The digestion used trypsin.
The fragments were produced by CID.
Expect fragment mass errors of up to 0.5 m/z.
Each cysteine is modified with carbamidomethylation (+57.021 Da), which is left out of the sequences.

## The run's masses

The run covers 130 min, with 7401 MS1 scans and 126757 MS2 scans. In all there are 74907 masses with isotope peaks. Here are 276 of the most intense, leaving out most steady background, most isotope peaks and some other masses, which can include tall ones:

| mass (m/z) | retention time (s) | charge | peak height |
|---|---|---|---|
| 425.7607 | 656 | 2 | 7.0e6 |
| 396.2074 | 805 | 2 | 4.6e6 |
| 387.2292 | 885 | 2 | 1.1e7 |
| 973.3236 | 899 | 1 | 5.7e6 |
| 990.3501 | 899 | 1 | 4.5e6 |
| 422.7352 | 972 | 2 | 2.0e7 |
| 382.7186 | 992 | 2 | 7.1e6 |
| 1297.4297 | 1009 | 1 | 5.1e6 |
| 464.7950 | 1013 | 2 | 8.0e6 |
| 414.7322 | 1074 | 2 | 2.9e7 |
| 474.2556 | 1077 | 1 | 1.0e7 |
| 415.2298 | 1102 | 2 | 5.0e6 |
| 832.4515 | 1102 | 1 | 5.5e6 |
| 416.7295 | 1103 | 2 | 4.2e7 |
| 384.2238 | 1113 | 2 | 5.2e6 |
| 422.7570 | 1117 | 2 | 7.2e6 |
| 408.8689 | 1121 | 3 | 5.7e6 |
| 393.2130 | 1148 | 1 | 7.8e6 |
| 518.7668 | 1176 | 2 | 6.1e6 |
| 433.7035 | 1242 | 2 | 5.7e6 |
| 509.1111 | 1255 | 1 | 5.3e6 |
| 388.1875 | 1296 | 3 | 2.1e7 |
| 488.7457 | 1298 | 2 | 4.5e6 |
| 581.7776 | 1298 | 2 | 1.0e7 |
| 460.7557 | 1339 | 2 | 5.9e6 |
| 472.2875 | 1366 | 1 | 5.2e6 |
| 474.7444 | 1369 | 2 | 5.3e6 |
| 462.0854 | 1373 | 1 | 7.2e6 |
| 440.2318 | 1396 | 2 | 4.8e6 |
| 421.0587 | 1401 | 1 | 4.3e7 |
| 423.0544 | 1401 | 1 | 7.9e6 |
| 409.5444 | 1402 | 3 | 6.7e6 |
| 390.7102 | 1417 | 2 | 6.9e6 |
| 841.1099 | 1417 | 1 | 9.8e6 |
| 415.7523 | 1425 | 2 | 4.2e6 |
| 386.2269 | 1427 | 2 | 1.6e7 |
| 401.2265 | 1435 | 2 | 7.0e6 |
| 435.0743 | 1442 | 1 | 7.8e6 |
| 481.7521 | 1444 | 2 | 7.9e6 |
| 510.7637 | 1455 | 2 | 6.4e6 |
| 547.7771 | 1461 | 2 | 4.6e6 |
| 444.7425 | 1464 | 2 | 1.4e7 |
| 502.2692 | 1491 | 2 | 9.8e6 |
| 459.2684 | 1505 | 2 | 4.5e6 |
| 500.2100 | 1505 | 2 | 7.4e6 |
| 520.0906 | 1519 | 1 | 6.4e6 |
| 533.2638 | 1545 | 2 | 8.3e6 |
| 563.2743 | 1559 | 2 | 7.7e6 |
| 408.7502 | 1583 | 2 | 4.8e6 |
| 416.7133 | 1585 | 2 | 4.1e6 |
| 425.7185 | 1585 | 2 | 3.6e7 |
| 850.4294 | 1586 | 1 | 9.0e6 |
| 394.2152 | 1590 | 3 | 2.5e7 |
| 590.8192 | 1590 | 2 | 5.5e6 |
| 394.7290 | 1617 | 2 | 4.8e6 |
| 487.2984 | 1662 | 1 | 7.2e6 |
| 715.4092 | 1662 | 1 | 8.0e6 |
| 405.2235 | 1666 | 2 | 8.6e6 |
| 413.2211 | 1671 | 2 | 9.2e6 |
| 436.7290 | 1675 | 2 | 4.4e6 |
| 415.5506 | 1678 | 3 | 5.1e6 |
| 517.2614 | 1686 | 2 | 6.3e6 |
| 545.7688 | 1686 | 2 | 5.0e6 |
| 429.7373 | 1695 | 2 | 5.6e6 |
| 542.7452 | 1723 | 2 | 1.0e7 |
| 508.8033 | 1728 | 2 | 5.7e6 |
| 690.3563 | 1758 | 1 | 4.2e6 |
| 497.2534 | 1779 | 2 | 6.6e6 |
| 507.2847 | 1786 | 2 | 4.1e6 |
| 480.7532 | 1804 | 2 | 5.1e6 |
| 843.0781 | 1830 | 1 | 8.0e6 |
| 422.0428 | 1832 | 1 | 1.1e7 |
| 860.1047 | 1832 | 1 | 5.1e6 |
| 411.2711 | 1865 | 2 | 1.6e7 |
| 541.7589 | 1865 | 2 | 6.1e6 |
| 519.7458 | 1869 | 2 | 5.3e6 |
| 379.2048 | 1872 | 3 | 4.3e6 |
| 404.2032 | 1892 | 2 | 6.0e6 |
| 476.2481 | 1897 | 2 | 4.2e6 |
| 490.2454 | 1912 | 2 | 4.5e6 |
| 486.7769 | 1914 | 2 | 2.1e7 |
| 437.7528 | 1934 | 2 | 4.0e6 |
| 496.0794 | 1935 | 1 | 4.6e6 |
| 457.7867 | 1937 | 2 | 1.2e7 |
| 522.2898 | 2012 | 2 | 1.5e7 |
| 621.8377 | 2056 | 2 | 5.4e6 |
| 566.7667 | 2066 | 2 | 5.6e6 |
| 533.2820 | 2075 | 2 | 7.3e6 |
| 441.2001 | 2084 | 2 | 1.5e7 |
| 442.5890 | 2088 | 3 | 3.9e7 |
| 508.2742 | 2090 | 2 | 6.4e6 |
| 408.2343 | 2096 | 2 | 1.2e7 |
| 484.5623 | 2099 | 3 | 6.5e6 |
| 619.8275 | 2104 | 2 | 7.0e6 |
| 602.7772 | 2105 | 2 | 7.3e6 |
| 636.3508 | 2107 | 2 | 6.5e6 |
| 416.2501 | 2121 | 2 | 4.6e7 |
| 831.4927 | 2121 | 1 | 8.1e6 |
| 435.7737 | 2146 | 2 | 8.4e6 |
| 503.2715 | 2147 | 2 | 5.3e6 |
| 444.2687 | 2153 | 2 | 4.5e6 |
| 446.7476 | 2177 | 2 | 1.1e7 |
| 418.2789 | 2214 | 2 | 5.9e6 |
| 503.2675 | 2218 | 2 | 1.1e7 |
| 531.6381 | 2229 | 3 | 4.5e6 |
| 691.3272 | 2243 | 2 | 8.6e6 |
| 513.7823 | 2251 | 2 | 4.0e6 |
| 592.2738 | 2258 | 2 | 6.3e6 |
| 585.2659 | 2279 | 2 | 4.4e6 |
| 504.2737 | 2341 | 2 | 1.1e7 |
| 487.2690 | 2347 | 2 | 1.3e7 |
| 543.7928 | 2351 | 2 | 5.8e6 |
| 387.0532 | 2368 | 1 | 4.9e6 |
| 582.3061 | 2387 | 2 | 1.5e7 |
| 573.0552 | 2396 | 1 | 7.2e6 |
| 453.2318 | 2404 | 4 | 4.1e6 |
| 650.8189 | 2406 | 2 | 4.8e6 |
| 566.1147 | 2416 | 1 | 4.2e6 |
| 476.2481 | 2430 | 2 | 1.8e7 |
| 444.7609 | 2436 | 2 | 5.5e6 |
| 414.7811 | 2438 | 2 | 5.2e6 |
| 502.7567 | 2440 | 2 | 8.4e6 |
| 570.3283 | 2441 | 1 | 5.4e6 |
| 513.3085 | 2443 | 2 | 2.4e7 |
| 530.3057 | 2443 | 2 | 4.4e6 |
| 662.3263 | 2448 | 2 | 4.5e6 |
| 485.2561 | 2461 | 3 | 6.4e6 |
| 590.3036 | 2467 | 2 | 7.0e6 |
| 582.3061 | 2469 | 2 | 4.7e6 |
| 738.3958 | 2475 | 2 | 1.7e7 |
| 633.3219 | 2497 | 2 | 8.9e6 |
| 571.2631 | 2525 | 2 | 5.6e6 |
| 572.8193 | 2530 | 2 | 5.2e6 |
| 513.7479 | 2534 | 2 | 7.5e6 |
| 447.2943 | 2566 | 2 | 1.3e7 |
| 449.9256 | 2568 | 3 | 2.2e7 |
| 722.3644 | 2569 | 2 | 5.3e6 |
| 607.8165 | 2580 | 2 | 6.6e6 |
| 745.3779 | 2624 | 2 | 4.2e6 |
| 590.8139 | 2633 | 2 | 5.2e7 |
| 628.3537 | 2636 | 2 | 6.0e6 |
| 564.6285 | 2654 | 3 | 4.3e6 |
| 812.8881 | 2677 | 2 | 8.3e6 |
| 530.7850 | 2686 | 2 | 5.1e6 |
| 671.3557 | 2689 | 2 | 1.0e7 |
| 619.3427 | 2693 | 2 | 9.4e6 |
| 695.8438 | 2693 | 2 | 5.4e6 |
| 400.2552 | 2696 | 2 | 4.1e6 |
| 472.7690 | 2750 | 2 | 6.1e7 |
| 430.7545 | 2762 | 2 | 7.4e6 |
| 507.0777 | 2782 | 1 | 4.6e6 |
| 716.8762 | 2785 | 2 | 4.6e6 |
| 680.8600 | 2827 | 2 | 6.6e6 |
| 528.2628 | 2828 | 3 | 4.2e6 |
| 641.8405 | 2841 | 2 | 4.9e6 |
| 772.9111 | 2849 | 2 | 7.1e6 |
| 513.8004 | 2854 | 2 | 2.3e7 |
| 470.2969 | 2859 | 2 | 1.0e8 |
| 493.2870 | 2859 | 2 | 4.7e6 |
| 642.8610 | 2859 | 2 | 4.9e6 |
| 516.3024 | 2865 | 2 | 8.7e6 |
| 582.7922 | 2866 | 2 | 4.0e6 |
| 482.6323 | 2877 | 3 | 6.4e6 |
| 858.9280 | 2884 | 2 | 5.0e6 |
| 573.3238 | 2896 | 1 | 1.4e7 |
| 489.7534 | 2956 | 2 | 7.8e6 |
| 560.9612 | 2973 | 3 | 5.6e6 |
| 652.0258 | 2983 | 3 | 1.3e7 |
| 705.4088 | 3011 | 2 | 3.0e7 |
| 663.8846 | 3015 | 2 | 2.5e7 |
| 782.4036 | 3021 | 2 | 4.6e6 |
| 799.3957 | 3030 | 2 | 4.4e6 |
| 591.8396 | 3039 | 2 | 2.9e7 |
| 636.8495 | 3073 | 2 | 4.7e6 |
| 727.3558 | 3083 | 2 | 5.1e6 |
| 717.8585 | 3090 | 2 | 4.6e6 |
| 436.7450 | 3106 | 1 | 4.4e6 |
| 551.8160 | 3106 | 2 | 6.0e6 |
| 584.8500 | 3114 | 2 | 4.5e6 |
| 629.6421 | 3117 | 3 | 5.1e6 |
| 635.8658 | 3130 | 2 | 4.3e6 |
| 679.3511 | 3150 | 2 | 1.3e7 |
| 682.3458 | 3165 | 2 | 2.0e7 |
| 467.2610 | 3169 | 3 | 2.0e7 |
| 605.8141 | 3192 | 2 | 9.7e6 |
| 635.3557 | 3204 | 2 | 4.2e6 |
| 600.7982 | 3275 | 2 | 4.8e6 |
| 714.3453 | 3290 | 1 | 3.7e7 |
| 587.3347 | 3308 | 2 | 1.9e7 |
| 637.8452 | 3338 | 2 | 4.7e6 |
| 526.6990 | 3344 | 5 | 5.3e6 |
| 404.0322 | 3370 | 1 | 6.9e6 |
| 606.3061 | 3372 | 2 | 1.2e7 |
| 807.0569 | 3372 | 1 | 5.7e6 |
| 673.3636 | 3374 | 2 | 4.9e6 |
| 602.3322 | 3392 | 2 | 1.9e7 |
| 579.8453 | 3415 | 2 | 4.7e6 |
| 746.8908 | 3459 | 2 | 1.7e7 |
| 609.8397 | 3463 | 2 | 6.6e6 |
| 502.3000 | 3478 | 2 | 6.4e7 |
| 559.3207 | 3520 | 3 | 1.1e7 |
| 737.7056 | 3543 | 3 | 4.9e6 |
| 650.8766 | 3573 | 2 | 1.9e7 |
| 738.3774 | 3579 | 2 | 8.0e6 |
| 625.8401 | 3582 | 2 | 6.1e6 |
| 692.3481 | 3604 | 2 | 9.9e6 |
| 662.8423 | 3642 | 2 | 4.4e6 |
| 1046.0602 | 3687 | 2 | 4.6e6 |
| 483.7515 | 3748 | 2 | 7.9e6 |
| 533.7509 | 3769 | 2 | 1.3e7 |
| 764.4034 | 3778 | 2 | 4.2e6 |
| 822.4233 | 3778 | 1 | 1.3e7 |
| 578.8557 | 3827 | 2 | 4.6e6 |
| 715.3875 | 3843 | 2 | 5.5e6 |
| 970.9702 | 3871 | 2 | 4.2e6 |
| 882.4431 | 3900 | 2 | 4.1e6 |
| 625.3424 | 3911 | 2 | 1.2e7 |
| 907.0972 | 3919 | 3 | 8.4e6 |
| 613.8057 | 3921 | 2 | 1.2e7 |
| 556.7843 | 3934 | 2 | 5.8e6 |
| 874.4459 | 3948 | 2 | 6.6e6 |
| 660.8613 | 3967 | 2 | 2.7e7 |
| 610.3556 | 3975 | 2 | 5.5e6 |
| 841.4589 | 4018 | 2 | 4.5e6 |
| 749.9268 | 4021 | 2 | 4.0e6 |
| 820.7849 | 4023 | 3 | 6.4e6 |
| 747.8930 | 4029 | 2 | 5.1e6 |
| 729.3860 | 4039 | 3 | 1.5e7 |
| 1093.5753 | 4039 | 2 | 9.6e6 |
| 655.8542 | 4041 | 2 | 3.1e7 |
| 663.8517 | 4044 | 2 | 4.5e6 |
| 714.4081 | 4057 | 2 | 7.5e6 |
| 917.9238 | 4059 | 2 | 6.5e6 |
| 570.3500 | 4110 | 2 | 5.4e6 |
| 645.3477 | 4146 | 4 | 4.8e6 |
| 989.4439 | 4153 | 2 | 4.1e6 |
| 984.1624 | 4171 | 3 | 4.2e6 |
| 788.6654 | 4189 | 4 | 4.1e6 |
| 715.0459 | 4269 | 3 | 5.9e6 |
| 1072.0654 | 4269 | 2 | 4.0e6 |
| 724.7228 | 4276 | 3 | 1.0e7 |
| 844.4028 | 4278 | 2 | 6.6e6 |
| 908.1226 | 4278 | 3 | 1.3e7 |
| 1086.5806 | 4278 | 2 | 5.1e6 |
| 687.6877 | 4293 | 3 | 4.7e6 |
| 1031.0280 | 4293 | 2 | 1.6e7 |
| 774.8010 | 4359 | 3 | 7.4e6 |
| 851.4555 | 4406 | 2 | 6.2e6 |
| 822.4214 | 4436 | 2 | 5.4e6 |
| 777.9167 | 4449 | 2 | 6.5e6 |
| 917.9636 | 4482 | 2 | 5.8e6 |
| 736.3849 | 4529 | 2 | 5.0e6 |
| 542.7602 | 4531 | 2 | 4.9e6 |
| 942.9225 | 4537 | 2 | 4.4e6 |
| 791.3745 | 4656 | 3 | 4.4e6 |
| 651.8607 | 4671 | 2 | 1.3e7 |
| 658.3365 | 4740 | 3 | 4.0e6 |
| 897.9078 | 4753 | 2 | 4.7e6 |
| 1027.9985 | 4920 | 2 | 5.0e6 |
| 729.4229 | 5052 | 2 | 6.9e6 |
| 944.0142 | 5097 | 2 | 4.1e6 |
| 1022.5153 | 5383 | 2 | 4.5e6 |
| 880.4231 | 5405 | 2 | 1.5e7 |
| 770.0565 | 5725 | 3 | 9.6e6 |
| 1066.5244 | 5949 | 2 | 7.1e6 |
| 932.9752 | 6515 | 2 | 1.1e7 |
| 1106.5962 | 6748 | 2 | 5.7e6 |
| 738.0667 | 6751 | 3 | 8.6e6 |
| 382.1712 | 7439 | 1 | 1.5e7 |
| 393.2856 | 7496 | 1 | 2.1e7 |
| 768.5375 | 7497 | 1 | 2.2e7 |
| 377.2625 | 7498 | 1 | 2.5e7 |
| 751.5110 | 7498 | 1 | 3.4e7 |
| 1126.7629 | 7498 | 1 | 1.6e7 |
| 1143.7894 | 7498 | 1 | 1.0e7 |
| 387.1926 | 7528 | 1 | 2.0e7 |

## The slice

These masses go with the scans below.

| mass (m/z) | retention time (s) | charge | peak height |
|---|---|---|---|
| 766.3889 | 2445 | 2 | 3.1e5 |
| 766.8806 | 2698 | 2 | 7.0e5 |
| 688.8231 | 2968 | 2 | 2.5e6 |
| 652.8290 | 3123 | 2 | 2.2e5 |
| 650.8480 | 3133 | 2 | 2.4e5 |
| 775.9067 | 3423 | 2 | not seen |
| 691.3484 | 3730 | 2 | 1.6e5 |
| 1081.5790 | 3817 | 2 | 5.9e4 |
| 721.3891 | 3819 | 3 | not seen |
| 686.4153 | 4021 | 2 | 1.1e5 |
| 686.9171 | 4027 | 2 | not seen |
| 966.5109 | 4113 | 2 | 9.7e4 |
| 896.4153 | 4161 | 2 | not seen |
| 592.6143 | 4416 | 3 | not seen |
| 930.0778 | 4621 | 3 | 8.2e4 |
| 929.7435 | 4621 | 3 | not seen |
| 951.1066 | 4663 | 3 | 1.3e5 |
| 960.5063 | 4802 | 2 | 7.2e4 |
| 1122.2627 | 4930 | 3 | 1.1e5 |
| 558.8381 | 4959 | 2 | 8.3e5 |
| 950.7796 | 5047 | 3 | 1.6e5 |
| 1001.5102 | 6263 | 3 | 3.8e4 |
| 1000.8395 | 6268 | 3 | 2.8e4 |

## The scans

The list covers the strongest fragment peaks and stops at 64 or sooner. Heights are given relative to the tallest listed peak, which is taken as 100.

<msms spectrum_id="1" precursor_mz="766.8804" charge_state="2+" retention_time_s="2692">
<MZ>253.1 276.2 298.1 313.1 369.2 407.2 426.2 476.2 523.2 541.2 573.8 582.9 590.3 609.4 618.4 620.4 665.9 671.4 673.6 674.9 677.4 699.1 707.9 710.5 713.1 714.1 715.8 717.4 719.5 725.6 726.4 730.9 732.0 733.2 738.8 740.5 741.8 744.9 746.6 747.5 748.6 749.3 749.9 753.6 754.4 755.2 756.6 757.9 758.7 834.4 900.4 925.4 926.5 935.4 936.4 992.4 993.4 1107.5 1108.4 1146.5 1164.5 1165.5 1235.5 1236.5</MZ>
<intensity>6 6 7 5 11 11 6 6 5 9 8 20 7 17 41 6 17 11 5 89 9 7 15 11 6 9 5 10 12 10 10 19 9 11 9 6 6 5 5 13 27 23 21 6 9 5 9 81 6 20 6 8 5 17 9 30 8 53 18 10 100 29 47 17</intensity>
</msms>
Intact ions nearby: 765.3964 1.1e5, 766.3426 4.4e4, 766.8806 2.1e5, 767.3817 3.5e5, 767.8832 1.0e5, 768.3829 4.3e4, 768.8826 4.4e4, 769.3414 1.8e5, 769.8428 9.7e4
Putative peptide: LAIAGN[Deamidated]GTDENSLTR
Est. probability: 99%
Assigned peaks: 276.2 y2 | 298.1 b3 | 369.2 b4 | 426.2 b5 | 476.2 y4 | 523.2 b6-H2O | 541.2 b6 | 573.8 y11-H2O++ | 582.9 y11++ | 590.3 y5 | 609.4 y12-H2O++ | 618.4 y12++ | 665.9 y13-H2O++ | 671.4 a8 | 674.9 y13++ | 710.5 y14++ | 719.5 y6 | 757.9 prec-H2O++ | 834.4 y7 | 925.4 b10-H2O | 935.4 y8 | 936.4 y8 M+1 | 992.4 y9 | 993.4 y9 M+1 | 1107.5 y10 | 1108.4 y10 M+1 | 1146.5 y11-H2O | 1164.5 y11 | 1165.5 y11 M+1 | 1235.5 y12 | 1236.5 y12 M+1

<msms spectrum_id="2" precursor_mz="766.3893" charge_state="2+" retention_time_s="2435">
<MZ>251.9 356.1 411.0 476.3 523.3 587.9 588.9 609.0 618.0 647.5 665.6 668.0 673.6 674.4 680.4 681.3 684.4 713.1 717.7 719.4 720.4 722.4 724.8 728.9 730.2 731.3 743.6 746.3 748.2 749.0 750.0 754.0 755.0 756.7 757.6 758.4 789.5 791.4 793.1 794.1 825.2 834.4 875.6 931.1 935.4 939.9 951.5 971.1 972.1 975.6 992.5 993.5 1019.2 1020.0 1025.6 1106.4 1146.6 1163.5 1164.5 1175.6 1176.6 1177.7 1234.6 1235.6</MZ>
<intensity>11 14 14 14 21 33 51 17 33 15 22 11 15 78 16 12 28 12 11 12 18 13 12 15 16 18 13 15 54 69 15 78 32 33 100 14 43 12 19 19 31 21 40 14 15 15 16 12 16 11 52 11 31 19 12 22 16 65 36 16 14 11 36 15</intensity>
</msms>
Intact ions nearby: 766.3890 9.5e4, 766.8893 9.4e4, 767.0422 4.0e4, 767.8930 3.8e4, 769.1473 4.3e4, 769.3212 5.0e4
Against scan 1, this peptide measures about 0.98 Da lighter. The peaks in common include that scan's y4, y6, y7, y8, y9, y12++ and y13++.
Putative peptide: LAIAGNGTDENSLTR
Est. probability: 99%
Assigned peaks: 476.3 y4 | 523.3 b6-NH3 | 618.0 y12++ | 674.4 y13++ | 680.4 b8-H2O | 719.4 y6 | 757.6 prec-H2O++ | 834.4 y7 | 935.4 y8 | 992.5 y9 | 993.5 y9 M+1 | 1106.4 y10 | 1163.5 y11 | 1164.5 y11 M+1 | 1234.6 y12 | 1235.6 y12 M+1

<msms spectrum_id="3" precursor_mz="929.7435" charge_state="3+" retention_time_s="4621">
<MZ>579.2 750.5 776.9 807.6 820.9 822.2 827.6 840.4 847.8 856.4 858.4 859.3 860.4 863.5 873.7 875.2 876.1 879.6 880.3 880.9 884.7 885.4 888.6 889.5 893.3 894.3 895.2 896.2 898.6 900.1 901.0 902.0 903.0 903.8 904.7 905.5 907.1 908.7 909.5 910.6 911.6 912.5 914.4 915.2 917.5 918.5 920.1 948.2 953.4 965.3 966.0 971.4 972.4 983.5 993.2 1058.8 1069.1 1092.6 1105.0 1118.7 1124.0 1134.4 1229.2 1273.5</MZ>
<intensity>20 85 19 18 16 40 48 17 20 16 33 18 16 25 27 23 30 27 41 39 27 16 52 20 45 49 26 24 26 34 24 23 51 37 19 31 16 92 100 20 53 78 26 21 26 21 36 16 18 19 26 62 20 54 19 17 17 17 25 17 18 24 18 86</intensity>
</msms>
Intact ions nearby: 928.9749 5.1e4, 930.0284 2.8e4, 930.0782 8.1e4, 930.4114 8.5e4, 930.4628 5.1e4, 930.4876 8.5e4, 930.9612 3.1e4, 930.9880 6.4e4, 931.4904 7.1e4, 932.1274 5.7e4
Putative peptide: LSEVQDWLYMDGEEAQANEFQER
Est. probability: 90%
Assigned peaks: 579.2 y4 | 822.2 y6 | 827.6 y14++ | 840.4 b7-H2O | 858.4 b7 | 859.3 b7 M+1 | 893.3 y7 | 908.7 y15++ | 948.2 b16++ | 953.4 b8-H2O | 965.3 y16++ | 971.4 b8 | 972.4 b8 M+1 | 983.5 b17++ | 1058.8 y17++ | 1092.6 y9 | 1105.0 b19++ | 1134.4 b9

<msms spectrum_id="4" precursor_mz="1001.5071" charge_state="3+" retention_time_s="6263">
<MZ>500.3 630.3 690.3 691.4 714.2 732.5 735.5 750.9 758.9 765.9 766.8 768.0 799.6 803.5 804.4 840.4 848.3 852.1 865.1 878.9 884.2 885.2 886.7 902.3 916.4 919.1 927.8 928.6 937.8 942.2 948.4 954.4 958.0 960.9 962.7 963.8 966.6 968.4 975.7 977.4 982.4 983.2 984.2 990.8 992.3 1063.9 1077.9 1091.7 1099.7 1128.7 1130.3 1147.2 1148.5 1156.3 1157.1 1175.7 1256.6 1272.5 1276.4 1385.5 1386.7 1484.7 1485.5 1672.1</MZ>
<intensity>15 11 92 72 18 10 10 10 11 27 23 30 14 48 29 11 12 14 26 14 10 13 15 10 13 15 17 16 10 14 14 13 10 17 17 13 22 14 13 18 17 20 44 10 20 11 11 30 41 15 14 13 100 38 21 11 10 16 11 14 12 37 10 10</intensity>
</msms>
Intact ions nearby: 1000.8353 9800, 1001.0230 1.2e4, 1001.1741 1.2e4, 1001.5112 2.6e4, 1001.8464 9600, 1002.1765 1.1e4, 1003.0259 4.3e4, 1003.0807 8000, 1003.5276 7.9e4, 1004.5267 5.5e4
Putative peptide: TLCEDNDPIDVLVLM[Oxidation]QEPVLPGTFLR as its M+2 isotope
Est. probability: 90%
Assigned peaks: 500.3 y9++ | 690.3 y6 | 758.9 y13++ | 799.6 b14++ or y14-H2O++ | 803.5 y7 | 804.4 y7 M+1 | 848.3 b7 | 865.1 y15++ | 1099.7 b19++ | 1128.7 y10 | 1147.2 b20-H2O++ | 1156.3 b20++ | 1256.6 y11 | 1272.5 b11 | 1385.5 b12 | 1386.7 b12 M+1 | 1484.7 b13 | 1485.5 b13 M+1

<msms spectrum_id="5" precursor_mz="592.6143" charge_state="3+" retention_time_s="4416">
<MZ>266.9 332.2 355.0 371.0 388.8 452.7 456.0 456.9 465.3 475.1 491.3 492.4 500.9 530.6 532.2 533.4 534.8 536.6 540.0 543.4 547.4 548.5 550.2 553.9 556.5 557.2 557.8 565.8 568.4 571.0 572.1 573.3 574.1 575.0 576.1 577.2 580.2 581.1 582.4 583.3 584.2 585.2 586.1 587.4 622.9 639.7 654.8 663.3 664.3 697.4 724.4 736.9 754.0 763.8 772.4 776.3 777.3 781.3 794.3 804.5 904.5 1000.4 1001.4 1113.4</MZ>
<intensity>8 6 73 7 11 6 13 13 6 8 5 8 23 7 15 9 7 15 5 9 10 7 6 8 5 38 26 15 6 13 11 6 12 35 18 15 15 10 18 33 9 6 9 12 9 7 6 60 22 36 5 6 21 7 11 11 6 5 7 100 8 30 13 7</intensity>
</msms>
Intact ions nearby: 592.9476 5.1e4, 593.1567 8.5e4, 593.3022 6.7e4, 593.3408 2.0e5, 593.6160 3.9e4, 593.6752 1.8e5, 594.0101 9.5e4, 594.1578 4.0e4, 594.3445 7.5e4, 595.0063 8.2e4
Putative peptide: TMEINPENAIMDELR
Est. probability: 90%
Assigned peaks: 266.9 y4++ | 332.2 y5++ | 388.8 y6++ | 465.3 b8++ | 475.1 b4 | 500.9 b9++ | 532.2 y4 | 557.2 b10++ | 622.9 b11++ | 663.3 y5 | 664.3 y5 M+1 | 772.4 y13++ | 776.3 y6 | 777.3 y6 M+1 | 1000.4 b9 | 1001.4 b9 M+1 | 1113.4 b10

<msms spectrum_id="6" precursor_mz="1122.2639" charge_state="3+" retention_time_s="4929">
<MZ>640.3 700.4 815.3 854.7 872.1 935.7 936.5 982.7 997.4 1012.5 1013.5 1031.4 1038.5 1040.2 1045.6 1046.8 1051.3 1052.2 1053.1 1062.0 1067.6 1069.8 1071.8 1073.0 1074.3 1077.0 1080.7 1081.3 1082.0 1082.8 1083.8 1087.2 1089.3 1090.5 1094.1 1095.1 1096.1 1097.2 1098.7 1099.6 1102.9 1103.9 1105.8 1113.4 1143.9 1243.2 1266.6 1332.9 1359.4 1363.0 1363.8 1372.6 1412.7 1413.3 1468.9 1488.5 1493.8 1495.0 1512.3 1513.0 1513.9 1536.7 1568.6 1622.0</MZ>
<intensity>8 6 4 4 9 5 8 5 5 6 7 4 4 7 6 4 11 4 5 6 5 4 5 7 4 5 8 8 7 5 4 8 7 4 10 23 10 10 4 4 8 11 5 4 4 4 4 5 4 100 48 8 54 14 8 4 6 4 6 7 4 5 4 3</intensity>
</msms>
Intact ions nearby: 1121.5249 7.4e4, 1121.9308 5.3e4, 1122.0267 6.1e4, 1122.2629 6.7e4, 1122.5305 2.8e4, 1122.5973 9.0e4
Putative peptide: VLQSLVPILDQSTVKPCLVELSEDPDVDVR as its M+1 isotope
Est. probability: 90%
Assigned peaks: 640.3 b6 | 700.4 y6 | 815.3 y7 | 872.1 y15++ | 1013.5 y9-H2O | 1031.4 y9 | 1051.3 y28+++ | 1332.9 b24++ | 1363.0 y24++ | 1412.7 y25++ | 1488.5 b27++ | 1493.8 b14 | 1495.0 b14 M+1 | 1512.3 y27++ | 1622.0 b15

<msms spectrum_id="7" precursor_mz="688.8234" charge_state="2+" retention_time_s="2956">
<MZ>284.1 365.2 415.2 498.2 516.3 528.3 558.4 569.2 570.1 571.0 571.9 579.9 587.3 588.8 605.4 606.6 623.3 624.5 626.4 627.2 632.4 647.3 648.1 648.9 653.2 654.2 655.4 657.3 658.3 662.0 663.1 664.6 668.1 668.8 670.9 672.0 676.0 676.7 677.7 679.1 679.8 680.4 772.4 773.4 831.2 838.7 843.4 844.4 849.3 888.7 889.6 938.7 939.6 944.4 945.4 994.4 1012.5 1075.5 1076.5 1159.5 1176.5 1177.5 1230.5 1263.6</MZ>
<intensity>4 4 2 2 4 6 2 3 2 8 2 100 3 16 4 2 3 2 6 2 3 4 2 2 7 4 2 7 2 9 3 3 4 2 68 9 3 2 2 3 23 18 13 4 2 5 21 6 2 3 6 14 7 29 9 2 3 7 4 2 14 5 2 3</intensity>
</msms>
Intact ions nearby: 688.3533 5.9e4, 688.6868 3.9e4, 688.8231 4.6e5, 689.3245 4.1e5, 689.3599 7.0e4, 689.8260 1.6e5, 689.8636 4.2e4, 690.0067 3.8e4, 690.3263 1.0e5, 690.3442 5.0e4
Putative peptide: ISTMTADEYFAK
Est. probability: 99%
Assigned peaks: 284.1 b3-H2O | 365.2 y3 | 415.2 b4-H2O | 516.3 b5-H2O | 528.3 y4 | 579.9 y10-H2O++ | 587.3 b6-H2O | 588.8 y10++ | 605.4 b6 | 606.6 b6 M+1 | 632.4 y11++ | 657.3 y5 | 658.3 y5 M+1 | 679.8 prec-H2O++ | 772.4 y6 | 773.4 y6 M+1 | 843.4 y7 | 844.4 y7 M+1 | 849.3 b8 | 944.4 y8 | 945.4 y8 M+1 | 994.4 b9-H2O | 1012.5 b9 | 1075.5 y9 | 1076.5 y9 M+1 | 1176.5 y10 | 1177.5 y10 M+1 | 1230.5 b11 | 1263.6 y11

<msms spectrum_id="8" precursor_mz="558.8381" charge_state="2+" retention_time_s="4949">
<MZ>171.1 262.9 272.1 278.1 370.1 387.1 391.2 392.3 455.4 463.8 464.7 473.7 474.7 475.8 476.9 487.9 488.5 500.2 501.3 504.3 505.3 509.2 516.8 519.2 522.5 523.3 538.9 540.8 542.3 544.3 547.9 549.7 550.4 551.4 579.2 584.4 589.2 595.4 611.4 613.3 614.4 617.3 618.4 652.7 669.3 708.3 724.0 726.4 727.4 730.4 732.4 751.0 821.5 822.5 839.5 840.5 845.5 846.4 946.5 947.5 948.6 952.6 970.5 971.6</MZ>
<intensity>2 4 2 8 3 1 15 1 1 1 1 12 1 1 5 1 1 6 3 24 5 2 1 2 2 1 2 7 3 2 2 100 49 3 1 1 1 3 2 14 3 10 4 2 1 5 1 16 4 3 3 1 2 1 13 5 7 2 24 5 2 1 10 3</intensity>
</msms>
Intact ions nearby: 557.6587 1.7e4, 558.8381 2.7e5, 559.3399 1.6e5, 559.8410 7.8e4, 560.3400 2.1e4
Putative peptide: GLTDLLLIMK
Est. probability: 99%
Assigned peaks: 171.1 b2 | 278.1 y2 | 370.1 b4-NH3 | 391.2 y3 | 392.3 y3 M+1 | 473.7 y8++ | 500.2 b5 | 504.3 y4 | 505.3 y4 M+1 | 549.7 prec-H2O++ | 595.4 b6-H2O | 613.3 b6 | 614.4 b6 M+1 | 617.3 y5 | 618.4 y5 M+1 | 708.3 b7-H2O | 726.4 b7 | 727.4 b7 M+1 | 730.4 y6 | 839.5 b8 | 840.5 b8 M+1 | 845.5 y7 | 846.4 y7 M+1 | 946.5 y8 | 947.5 y8 M+1 | 970.5 b9 | 971.6 b9 M+1

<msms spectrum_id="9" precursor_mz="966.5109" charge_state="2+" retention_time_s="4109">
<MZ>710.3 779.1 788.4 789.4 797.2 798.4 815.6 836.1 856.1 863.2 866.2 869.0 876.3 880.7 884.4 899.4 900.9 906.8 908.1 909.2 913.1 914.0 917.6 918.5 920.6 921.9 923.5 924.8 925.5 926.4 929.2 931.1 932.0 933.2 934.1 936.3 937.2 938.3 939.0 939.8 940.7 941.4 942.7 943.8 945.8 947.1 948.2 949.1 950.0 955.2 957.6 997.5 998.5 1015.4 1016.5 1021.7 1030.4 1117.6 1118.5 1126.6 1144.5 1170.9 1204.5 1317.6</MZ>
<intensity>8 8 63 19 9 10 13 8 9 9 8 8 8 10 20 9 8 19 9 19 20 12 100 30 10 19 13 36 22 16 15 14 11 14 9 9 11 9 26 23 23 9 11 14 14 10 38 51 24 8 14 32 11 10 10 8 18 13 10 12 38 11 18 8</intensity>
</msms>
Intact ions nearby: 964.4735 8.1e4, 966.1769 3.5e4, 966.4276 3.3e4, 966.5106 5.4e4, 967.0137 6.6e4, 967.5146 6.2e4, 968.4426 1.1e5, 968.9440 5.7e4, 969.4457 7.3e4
Putative peptide: ASLEVDLSSIEPGSTVTVK
Est. probability: 90%
Assigned peaks: 710.3 b7-H2O | 788.4 y8 | 789.4 y8 M+1 | 797.2 b8-H2O | 884.4 b9-H2O | 917.6 y9 | 918.5 y9 M+1 | 931.1 y18++ | 957.6 prec-H2O++ | 997.5 b10-H2O | 998.5 b10-H2O M+1 | 1015.4 b10 | 1030.4 y10 | 1117.6 y11 | 1118.5 y11 M+1 | 1126.6 b11-H2O | 1144.5 b11 | 1204.5 y12 | 1317.6 y13

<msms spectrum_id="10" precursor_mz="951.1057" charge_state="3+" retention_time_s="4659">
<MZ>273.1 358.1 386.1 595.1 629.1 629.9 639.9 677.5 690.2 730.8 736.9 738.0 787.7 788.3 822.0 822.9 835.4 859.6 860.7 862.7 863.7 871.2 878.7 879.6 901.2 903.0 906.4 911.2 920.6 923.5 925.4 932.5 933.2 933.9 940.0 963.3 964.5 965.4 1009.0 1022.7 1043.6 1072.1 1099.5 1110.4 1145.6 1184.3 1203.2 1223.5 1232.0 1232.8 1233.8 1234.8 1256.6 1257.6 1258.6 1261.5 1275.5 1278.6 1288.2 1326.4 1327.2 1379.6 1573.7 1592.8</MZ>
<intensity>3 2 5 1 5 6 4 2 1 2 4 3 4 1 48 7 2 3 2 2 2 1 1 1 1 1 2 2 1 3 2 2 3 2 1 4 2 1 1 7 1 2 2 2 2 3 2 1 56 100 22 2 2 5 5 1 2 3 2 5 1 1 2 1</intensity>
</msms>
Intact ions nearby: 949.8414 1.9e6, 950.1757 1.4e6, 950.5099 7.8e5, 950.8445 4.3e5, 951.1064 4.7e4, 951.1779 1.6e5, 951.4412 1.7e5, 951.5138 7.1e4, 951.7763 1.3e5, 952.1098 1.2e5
Putative peptide: VTMDDFVN[Deamidated]GLHEITPAFGASTDDLER
Est. probability: 90%
Assigned peaks: 639.9 y12++ | 736.9 b13++ | 787.7 b14++ | 835.4 y7 | 923.5 b8 | 1022.7 y19++ | 1110.4 y10 | 1278.6 y12 | 1326.4 y24++ | 1573.7 b14

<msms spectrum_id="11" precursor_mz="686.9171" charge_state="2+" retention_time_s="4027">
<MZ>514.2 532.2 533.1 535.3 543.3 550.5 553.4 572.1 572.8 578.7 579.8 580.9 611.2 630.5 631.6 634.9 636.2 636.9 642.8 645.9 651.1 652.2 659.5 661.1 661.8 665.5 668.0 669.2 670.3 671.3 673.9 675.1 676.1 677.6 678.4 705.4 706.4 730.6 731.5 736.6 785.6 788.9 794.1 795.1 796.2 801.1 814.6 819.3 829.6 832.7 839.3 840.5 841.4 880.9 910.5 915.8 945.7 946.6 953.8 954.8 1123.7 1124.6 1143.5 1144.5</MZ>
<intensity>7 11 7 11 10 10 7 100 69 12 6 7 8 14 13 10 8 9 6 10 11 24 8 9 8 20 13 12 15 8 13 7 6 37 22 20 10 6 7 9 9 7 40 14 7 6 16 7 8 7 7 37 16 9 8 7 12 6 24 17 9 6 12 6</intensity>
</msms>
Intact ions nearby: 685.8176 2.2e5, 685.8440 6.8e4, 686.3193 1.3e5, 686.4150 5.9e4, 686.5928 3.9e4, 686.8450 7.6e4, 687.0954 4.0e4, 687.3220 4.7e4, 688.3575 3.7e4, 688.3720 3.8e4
Putative peptide: FTAVLPTVLSPVK as its M+1 isotope
Est. probability: 30%
Assigned peaks: 514.2 b5-H2O | 532.2 b5 | 543.3 y5 | 677.6 prec-H2O++ | 730.6 b7 | 829.6 b8 | 840.5 y8 | 841.4 y8 M+1 | 1123.7 y11 | 1124.6 y11 M+1

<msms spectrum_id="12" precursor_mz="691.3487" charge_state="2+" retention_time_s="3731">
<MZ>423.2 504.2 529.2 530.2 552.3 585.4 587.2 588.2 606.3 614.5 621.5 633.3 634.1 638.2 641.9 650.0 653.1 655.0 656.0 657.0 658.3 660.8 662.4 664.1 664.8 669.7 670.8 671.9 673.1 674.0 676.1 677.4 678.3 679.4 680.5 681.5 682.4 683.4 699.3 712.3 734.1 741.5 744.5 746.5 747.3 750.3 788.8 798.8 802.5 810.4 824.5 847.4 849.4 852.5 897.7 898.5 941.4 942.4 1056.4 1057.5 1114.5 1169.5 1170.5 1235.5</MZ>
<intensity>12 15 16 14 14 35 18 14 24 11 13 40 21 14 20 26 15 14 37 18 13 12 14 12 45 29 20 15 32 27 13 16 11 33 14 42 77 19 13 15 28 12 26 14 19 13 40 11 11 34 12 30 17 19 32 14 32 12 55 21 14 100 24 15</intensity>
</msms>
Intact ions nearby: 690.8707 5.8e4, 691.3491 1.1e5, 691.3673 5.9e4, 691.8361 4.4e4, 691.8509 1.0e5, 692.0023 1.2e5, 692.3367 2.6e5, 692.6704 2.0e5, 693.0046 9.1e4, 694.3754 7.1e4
Putative peptide: VLLDMEEEYIK
Est. probability: 99%
Assigned peaks: 423.2 y3 or b4-H2O | 552.3 y4 | 585.4 y9++ | 641.9 y10++ | 681.5 y5 | 682.4 prec-H2O++ | 810.4 y6 | 941.4 y7 | 942.4 y7 M+1 | 1056.4 y8 | 1057.5 y8 M+1 | 1169.5 y9 | 1170.5 y9 M+1 | 1235.5 b10

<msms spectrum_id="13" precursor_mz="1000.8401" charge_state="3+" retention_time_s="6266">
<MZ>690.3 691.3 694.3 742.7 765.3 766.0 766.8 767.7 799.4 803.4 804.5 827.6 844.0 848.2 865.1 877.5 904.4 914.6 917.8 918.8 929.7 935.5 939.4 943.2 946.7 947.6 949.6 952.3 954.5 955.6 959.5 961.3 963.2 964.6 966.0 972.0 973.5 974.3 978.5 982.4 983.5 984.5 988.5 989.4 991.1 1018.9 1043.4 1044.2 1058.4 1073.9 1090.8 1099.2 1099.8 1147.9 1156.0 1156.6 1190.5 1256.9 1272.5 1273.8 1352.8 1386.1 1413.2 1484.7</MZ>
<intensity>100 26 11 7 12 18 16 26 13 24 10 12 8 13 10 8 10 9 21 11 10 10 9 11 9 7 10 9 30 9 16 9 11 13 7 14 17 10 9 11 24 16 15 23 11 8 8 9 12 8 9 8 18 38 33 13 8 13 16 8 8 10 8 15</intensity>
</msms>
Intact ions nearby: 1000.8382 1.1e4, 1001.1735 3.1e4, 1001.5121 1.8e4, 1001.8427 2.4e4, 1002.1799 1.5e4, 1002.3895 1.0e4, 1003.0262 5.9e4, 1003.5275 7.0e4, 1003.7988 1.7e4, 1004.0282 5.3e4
Putative peptide: TLCEDNDPIDVLVLM[Oxidation]QEPVLPGTFLR
Est. probability: 90%
Assigned peaks: 690.3 y6 | 691.3 y6 M+1 | 742.7 b13++ | 799.4 b14++ or y14-H2O++ | 803.4 y7 | 804.5 y7 M+1 | 848.2 b7 | 865.1 y15++ | 914.6 y16++ | 972.0 y17++ | 1058.4 b9 | 1156.0 b20++ | 1272.5 b11 | 1484.7 b13

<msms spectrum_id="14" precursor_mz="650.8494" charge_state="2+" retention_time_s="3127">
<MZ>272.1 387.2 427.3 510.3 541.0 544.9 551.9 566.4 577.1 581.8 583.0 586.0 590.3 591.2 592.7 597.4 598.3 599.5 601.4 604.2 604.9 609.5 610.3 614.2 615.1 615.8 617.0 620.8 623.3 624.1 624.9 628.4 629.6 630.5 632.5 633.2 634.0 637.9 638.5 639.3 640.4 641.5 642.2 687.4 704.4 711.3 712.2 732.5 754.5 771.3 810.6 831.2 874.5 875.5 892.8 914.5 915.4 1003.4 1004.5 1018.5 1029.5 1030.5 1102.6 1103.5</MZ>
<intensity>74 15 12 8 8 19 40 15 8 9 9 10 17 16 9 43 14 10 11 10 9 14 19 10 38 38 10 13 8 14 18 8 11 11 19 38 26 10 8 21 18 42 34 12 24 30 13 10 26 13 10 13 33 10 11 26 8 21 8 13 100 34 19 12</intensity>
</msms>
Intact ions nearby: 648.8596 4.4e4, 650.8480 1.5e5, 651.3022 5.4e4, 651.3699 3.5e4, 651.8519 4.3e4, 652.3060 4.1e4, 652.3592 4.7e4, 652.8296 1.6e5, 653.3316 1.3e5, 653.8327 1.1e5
Putative peptide: VVVEYNPLDPR
Est. probability: 99%
Assigned peaks: 272.1 y2 | 387.2 y3 | 427.3 b4 | 551.9 y9++ | 590.3 b5 | 597.4 y5 | 598.3 y5 M+1 | 601.4 y10++ | 641.5 prec-H2O++ | 704.4 b6 | 711.3 y6 | 712.2 y6 M+1 | 874.5 y7 | 875.5 y7 M+1 | 914.5 b8 | 915.4 b8 M+1 | 1003.4 y8 | 1004.5 y8 M+1 | 1029.5 b9 | 1030.5 b9 M+1 | 1102.6 y9 | 1103.5 y9 M+1

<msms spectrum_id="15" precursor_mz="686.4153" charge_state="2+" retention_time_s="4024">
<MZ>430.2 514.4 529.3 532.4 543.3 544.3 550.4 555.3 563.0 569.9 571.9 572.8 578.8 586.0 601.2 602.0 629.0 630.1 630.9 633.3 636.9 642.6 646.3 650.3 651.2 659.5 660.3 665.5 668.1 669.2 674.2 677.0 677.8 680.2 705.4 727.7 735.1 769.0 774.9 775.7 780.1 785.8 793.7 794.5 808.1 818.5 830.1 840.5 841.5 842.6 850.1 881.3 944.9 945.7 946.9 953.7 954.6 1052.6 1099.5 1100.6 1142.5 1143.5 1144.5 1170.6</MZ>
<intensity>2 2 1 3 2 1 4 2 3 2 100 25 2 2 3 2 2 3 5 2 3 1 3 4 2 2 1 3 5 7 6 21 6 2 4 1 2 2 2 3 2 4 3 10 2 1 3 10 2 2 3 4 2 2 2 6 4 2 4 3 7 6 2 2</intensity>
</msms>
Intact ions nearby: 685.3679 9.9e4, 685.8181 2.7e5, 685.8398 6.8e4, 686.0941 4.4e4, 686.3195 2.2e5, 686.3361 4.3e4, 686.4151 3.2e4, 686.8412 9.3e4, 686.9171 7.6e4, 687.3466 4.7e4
Putative peptide: FTAVLPTVLSPVK
Est. probability: 85%
Alternatives: VQKVRQTLFPR, 5%
Assigned peaks for the leading candidate: 430.2 y4 | 532.4 b5 | 677.0 prec-H2O++ | 840.5 y8 | 841.5 y8 M+1 | 953.7 y9 | 954.6 y9 M+1

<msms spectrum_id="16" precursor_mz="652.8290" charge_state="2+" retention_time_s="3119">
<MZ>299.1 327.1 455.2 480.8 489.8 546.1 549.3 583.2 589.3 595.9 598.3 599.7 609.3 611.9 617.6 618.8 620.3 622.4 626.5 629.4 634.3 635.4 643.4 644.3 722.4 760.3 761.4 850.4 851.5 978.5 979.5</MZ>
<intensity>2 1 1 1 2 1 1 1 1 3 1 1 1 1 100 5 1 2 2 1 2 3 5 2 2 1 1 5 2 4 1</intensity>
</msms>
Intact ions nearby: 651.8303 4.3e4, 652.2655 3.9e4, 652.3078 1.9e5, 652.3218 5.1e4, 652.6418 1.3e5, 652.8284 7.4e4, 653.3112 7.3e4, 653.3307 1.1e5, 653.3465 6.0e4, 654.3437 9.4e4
Putative peptide: YYQGAIDALYK
Est. probability: 90%
Assigned peaks: 299.1 a2 | 850.4 y8 | 851.5 y8 M+1

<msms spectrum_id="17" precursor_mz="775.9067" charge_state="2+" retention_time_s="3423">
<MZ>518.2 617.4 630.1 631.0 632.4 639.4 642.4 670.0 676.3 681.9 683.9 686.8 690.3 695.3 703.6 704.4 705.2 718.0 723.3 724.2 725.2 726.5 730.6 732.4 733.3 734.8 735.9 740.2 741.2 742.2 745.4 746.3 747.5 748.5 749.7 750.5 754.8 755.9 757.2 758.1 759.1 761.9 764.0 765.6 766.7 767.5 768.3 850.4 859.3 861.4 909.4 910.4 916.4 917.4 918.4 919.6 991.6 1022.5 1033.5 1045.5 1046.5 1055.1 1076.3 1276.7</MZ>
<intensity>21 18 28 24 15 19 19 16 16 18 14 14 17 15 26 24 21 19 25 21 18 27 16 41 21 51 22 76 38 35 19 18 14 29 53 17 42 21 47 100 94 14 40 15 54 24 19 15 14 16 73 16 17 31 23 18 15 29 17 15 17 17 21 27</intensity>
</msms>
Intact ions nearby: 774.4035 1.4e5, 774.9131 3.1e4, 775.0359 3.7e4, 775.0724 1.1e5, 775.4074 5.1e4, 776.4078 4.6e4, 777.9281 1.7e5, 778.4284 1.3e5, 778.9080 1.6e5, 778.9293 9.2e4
Putative peptide: VLQSTIYEVDLDR
Est. probability: 99%
Assigned peaks: 518.2 y4 | 617.4 y5 | 642.4 b6 | 670.0 y11++ | 726.5 y12++ | 766.7 prec-H2O++ | 909.4 y7 | 910.4 y7 M+1 | 1022.5 y8 | 1033.5 b9

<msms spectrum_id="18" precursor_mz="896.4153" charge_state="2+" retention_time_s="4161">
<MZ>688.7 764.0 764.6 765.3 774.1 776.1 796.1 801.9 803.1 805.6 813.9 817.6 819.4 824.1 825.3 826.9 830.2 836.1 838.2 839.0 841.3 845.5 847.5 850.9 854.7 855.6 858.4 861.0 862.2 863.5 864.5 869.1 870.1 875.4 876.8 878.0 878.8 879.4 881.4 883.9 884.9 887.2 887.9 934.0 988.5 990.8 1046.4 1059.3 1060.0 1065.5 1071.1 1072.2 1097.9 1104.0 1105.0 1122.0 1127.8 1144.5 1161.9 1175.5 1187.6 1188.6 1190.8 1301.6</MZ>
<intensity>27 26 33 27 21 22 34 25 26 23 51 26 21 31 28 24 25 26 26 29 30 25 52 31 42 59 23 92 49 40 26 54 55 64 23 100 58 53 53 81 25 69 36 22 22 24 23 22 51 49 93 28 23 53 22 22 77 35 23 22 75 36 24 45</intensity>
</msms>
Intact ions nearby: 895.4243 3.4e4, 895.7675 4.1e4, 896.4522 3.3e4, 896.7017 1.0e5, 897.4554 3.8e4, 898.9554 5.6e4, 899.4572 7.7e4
Putative peptide: TM[Oxidation]EINPENAIMDELR
Est. probability: 90%
Assigned peaks: 847.5 y7 | 887.2 prec-H2O++ | 1187.6 y10 | 1188.6 y10 M+1 | 1301.6 y11

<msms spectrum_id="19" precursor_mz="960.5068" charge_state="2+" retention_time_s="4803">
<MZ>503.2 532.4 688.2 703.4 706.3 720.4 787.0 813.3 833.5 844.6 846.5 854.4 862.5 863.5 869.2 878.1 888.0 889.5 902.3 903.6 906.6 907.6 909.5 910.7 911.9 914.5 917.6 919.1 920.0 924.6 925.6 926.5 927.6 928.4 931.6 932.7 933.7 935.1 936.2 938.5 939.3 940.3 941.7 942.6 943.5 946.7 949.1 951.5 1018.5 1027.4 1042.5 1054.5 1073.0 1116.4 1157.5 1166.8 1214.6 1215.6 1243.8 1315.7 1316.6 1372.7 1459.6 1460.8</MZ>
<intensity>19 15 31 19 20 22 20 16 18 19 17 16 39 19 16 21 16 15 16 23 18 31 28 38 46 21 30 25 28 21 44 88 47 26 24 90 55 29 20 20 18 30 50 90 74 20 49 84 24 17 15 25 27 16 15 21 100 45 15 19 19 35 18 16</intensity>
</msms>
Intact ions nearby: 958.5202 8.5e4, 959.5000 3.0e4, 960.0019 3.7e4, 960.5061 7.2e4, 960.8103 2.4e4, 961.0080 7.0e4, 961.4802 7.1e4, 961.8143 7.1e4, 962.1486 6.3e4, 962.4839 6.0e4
Putative peptide: AFEISGTPVDSISLALSGR
Est. probability: 99%
Assigned peaks: 503.2 y5 | 688.2 b7-H2O | 703.4 y7 | 706.3 b7 | 787.0 y16++ | 902.3 b9 | 903.6 y9 | 951.5 prec-H2O++ | 1018.5 y10 | 1214.6 y12 | 1215.6 y12 M+1 | 1315.7 y13 | 1316.6 y13 M+1 | 1372.7 y14 | 1459.6 y15 | 1460.8 y15 M+1

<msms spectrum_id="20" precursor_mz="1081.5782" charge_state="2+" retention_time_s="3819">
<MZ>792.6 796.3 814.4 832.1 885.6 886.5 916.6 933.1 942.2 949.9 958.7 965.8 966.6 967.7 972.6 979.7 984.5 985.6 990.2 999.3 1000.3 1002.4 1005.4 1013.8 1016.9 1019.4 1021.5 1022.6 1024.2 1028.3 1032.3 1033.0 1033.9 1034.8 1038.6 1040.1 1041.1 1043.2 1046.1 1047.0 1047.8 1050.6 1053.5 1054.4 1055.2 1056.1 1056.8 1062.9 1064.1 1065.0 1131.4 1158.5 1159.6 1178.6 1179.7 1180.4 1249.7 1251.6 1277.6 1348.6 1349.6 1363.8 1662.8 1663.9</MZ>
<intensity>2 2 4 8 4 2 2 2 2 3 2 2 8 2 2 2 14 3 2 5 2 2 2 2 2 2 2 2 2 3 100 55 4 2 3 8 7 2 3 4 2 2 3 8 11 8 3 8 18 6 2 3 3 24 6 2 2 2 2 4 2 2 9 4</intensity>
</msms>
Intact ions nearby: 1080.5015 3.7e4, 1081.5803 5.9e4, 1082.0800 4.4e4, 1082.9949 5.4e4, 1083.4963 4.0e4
Putative peptide: VMVGLPTTGGAPPVAPVEEAAKA
Est. probability: 90%
Assigned peaks: 814.4 y8 | 832.1 y18++ | 984.5 y10 or b11 | 1032.3 y22++ | 1178.6 y12 or b13 | 1348.6 b15 | 1349.6 b15 M+1 | 1363.8 y15 | 1662.8 y18 | 1663.9 y18 M+1

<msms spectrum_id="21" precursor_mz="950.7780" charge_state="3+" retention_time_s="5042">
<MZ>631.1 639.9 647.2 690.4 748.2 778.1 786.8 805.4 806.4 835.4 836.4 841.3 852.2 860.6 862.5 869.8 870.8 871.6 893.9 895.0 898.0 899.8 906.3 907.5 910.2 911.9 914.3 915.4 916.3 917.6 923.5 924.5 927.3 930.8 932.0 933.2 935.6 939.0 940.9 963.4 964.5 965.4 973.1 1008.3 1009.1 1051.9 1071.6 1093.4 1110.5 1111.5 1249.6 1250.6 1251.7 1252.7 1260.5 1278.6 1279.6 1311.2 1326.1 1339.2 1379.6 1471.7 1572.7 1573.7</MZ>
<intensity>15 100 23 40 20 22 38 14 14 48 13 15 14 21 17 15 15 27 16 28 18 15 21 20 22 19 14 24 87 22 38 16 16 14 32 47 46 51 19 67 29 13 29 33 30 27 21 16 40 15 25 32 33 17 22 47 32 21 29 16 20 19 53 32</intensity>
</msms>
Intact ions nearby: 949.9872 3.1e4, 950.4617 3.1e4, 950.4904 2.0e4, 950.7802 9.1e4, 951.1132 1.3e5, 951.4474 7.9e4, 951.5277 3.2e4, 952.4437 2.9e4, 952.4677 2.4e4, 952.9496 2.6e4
Against scan 10, this peptide measures about 0.98 Da lighter. Shared peaks include that scan's y7, y10, y12, y12++ and y24++.
Putative peptide: VTMDDFVNGLHEITPAFGASTDDLER
Est. probability: 90%
Assigned peaks: 639.9 y12++ | 647.2 y5 | 690.4 y13++ | 748.2 y6 | 786.8 b14++ | 835.4 y7 | 836.4 y7 M+1 | 906.3 y8 | 935.6 b17-H2O++ | 963.4 y9 | 964.5 y9 M+1 | 973.1 b18++ | 1008.3 b19++ | 1051.9 b20++ | 1071.6 y20++ | 1093.4 y10-NH3 or b21-H2O++ | 1110.5 y10 | 1111.5 y10 M+1 | 1260.5 y23++ or y12-H2O | 1278.6 y12 | 1279.6 y12 M+1 | 1326.1 y24++ | 1379.6 y13 | 1471.7 b13 | 1572.7 b14 | 1573.7 b14 M+1

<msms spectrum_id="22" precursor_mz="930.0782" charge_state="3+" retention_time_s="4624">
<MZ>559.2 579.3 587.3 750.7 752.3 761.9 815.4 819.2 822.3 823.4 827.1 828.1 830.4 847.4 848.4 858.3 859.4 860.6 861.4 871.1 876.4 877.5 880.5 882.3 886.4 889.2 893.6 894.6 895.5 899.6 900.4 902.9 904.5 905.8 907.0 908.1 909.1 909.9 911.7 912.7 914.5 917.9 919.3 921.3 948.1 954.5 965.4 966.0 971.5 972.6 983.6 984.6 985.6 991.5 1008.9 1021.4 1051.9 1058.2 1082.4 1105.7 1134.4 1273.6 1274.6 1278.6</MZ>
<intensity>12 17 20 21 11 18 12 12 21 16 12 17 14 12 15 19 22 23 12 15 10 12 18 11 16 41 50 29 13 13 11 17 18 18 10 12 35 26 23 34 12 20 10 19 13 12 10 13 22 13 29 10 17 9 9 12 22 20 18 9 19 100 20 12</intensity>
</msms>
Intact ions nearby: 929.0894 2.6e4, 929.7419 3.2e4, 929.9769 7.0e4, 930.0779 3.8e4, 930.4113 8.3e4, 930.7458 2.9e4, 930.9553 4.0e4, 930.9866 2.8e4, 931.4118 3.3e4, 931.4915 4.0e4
Putative peptide: LSEVQDWLYMDGEEAQANEFQER as its M+1 isotope
Est. probability: 90%
Assigned peaks: 579.3 y4 | 761.9 y13++ | 822.3 y6 | 848.4 b14++ | 858.3 b7 | 893.6 y7 | 894.6 y7 M+1 | 909.1 y15++ | 948.1 b16++ | 965.4 y16++ | 971.5 b8 | 972.6 b8 M+1 | 983.6 b17++ | 1021.4 y8 | 1134.4 b9

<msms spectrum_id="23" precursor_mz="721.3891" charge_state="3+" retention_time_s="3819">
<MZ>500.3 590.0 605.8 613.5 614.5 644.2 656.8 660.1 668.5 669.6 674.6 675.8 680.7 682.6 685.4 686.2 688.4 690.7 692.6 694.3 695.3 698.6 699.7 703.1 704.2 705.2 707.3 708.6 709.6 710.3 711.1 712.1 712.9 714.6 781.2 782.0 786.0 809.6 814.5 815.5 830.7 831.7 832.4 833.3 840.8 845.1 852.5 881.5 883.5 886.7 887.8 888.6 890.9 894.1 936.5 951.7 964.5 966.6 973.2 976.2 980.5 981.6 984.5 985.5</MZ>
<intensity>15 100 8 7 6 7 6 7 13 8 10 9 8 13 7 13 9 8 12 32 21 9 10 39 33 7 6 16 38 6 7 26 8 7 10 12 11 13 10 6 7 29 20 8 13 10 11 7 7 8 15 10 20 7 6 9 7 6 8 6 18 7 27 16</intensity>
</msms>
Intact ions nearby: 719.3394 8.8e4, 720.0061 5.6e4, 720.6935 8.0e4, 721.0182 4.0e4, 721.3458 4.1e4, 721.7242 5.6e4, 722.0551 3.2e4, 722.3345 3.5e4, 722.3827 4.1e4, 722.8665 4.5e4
Putative peptide: VMVGLPTTGGAPPVAPVEEAAKA
Est. probability: 35%
Assigned peaks: 500.3 b5 | 590.0 y12++ or b13++ | 682.6 y15++ | 698.6 b7 | 814.5 y8 | 815.5 y8 M+1 | 984.5 y10 or b11

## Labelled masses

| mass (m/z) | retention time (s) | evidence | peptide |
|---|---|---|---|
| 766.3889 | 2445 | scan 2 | LAIAGNGTDENSLTR |
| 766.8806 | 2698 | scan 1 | LAIAGN[Deamidated]GTDENSLTR |
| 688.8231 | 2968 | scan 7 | ISTMTADEYFAK |
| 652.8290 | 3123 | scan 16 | YYQGAIDALYK |
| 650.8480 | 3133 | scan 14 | VVVEYNPLDPR |
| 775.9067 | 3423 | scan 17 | VLQSTIYEVDLDR |
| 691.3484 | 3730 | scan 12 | VLLDMEEEYIK |
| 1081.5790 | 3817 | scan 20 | VMVGLPTTGGAPPVAPVEEAAKA |
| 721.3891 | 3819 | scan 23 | VMVGLPTTGGAPPVAPVEEAAKA (only a guess) |
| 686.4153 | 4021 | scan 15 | FTAVLPTVLSPVK |
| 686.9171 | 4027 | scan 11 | FTAVLPTVLSPVK as its M+1 isotope (only a guess) |
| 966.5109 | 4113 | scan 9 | ASLEVDLSSIEPGSTVTVK |
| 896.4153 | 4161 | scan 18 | TM[Oxidation]EINPENAIMDELR |
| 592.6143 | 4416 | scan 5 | TMEINPENAIMDELR |
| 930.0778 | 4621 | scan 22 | LSEVQDWLYMDGEEAQANEFQER as its M+1 isotope |
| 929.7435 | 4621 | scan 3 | LSEVQDWLYMDGEEAQANEFQER |
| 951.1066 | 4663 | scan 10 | VTMDDFVN[Deamidated]GLHEITPAFGASTDDLER |
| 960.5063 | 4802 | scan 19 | AFEISGTPVDSISLALSGR |
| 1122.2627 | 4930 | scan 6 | VLQSLVPILDQSTVKPCLVELSEDPDVDVR as its M+1 isotope |
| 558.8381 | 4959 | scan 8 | GLTDLLLIMK |
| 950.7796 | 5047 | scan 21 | VTMDDFVNGLHEITPAFGASTDDLER |
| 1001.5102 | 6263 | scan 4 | TLCEDNDPIDVLVLM[Oxidation]QEPVLPGTFLR as its M+2 isotope |
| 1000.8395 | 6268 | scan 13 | TLCEDNDPIDVLVLM[Oxidation]QEPVLPGTFLR |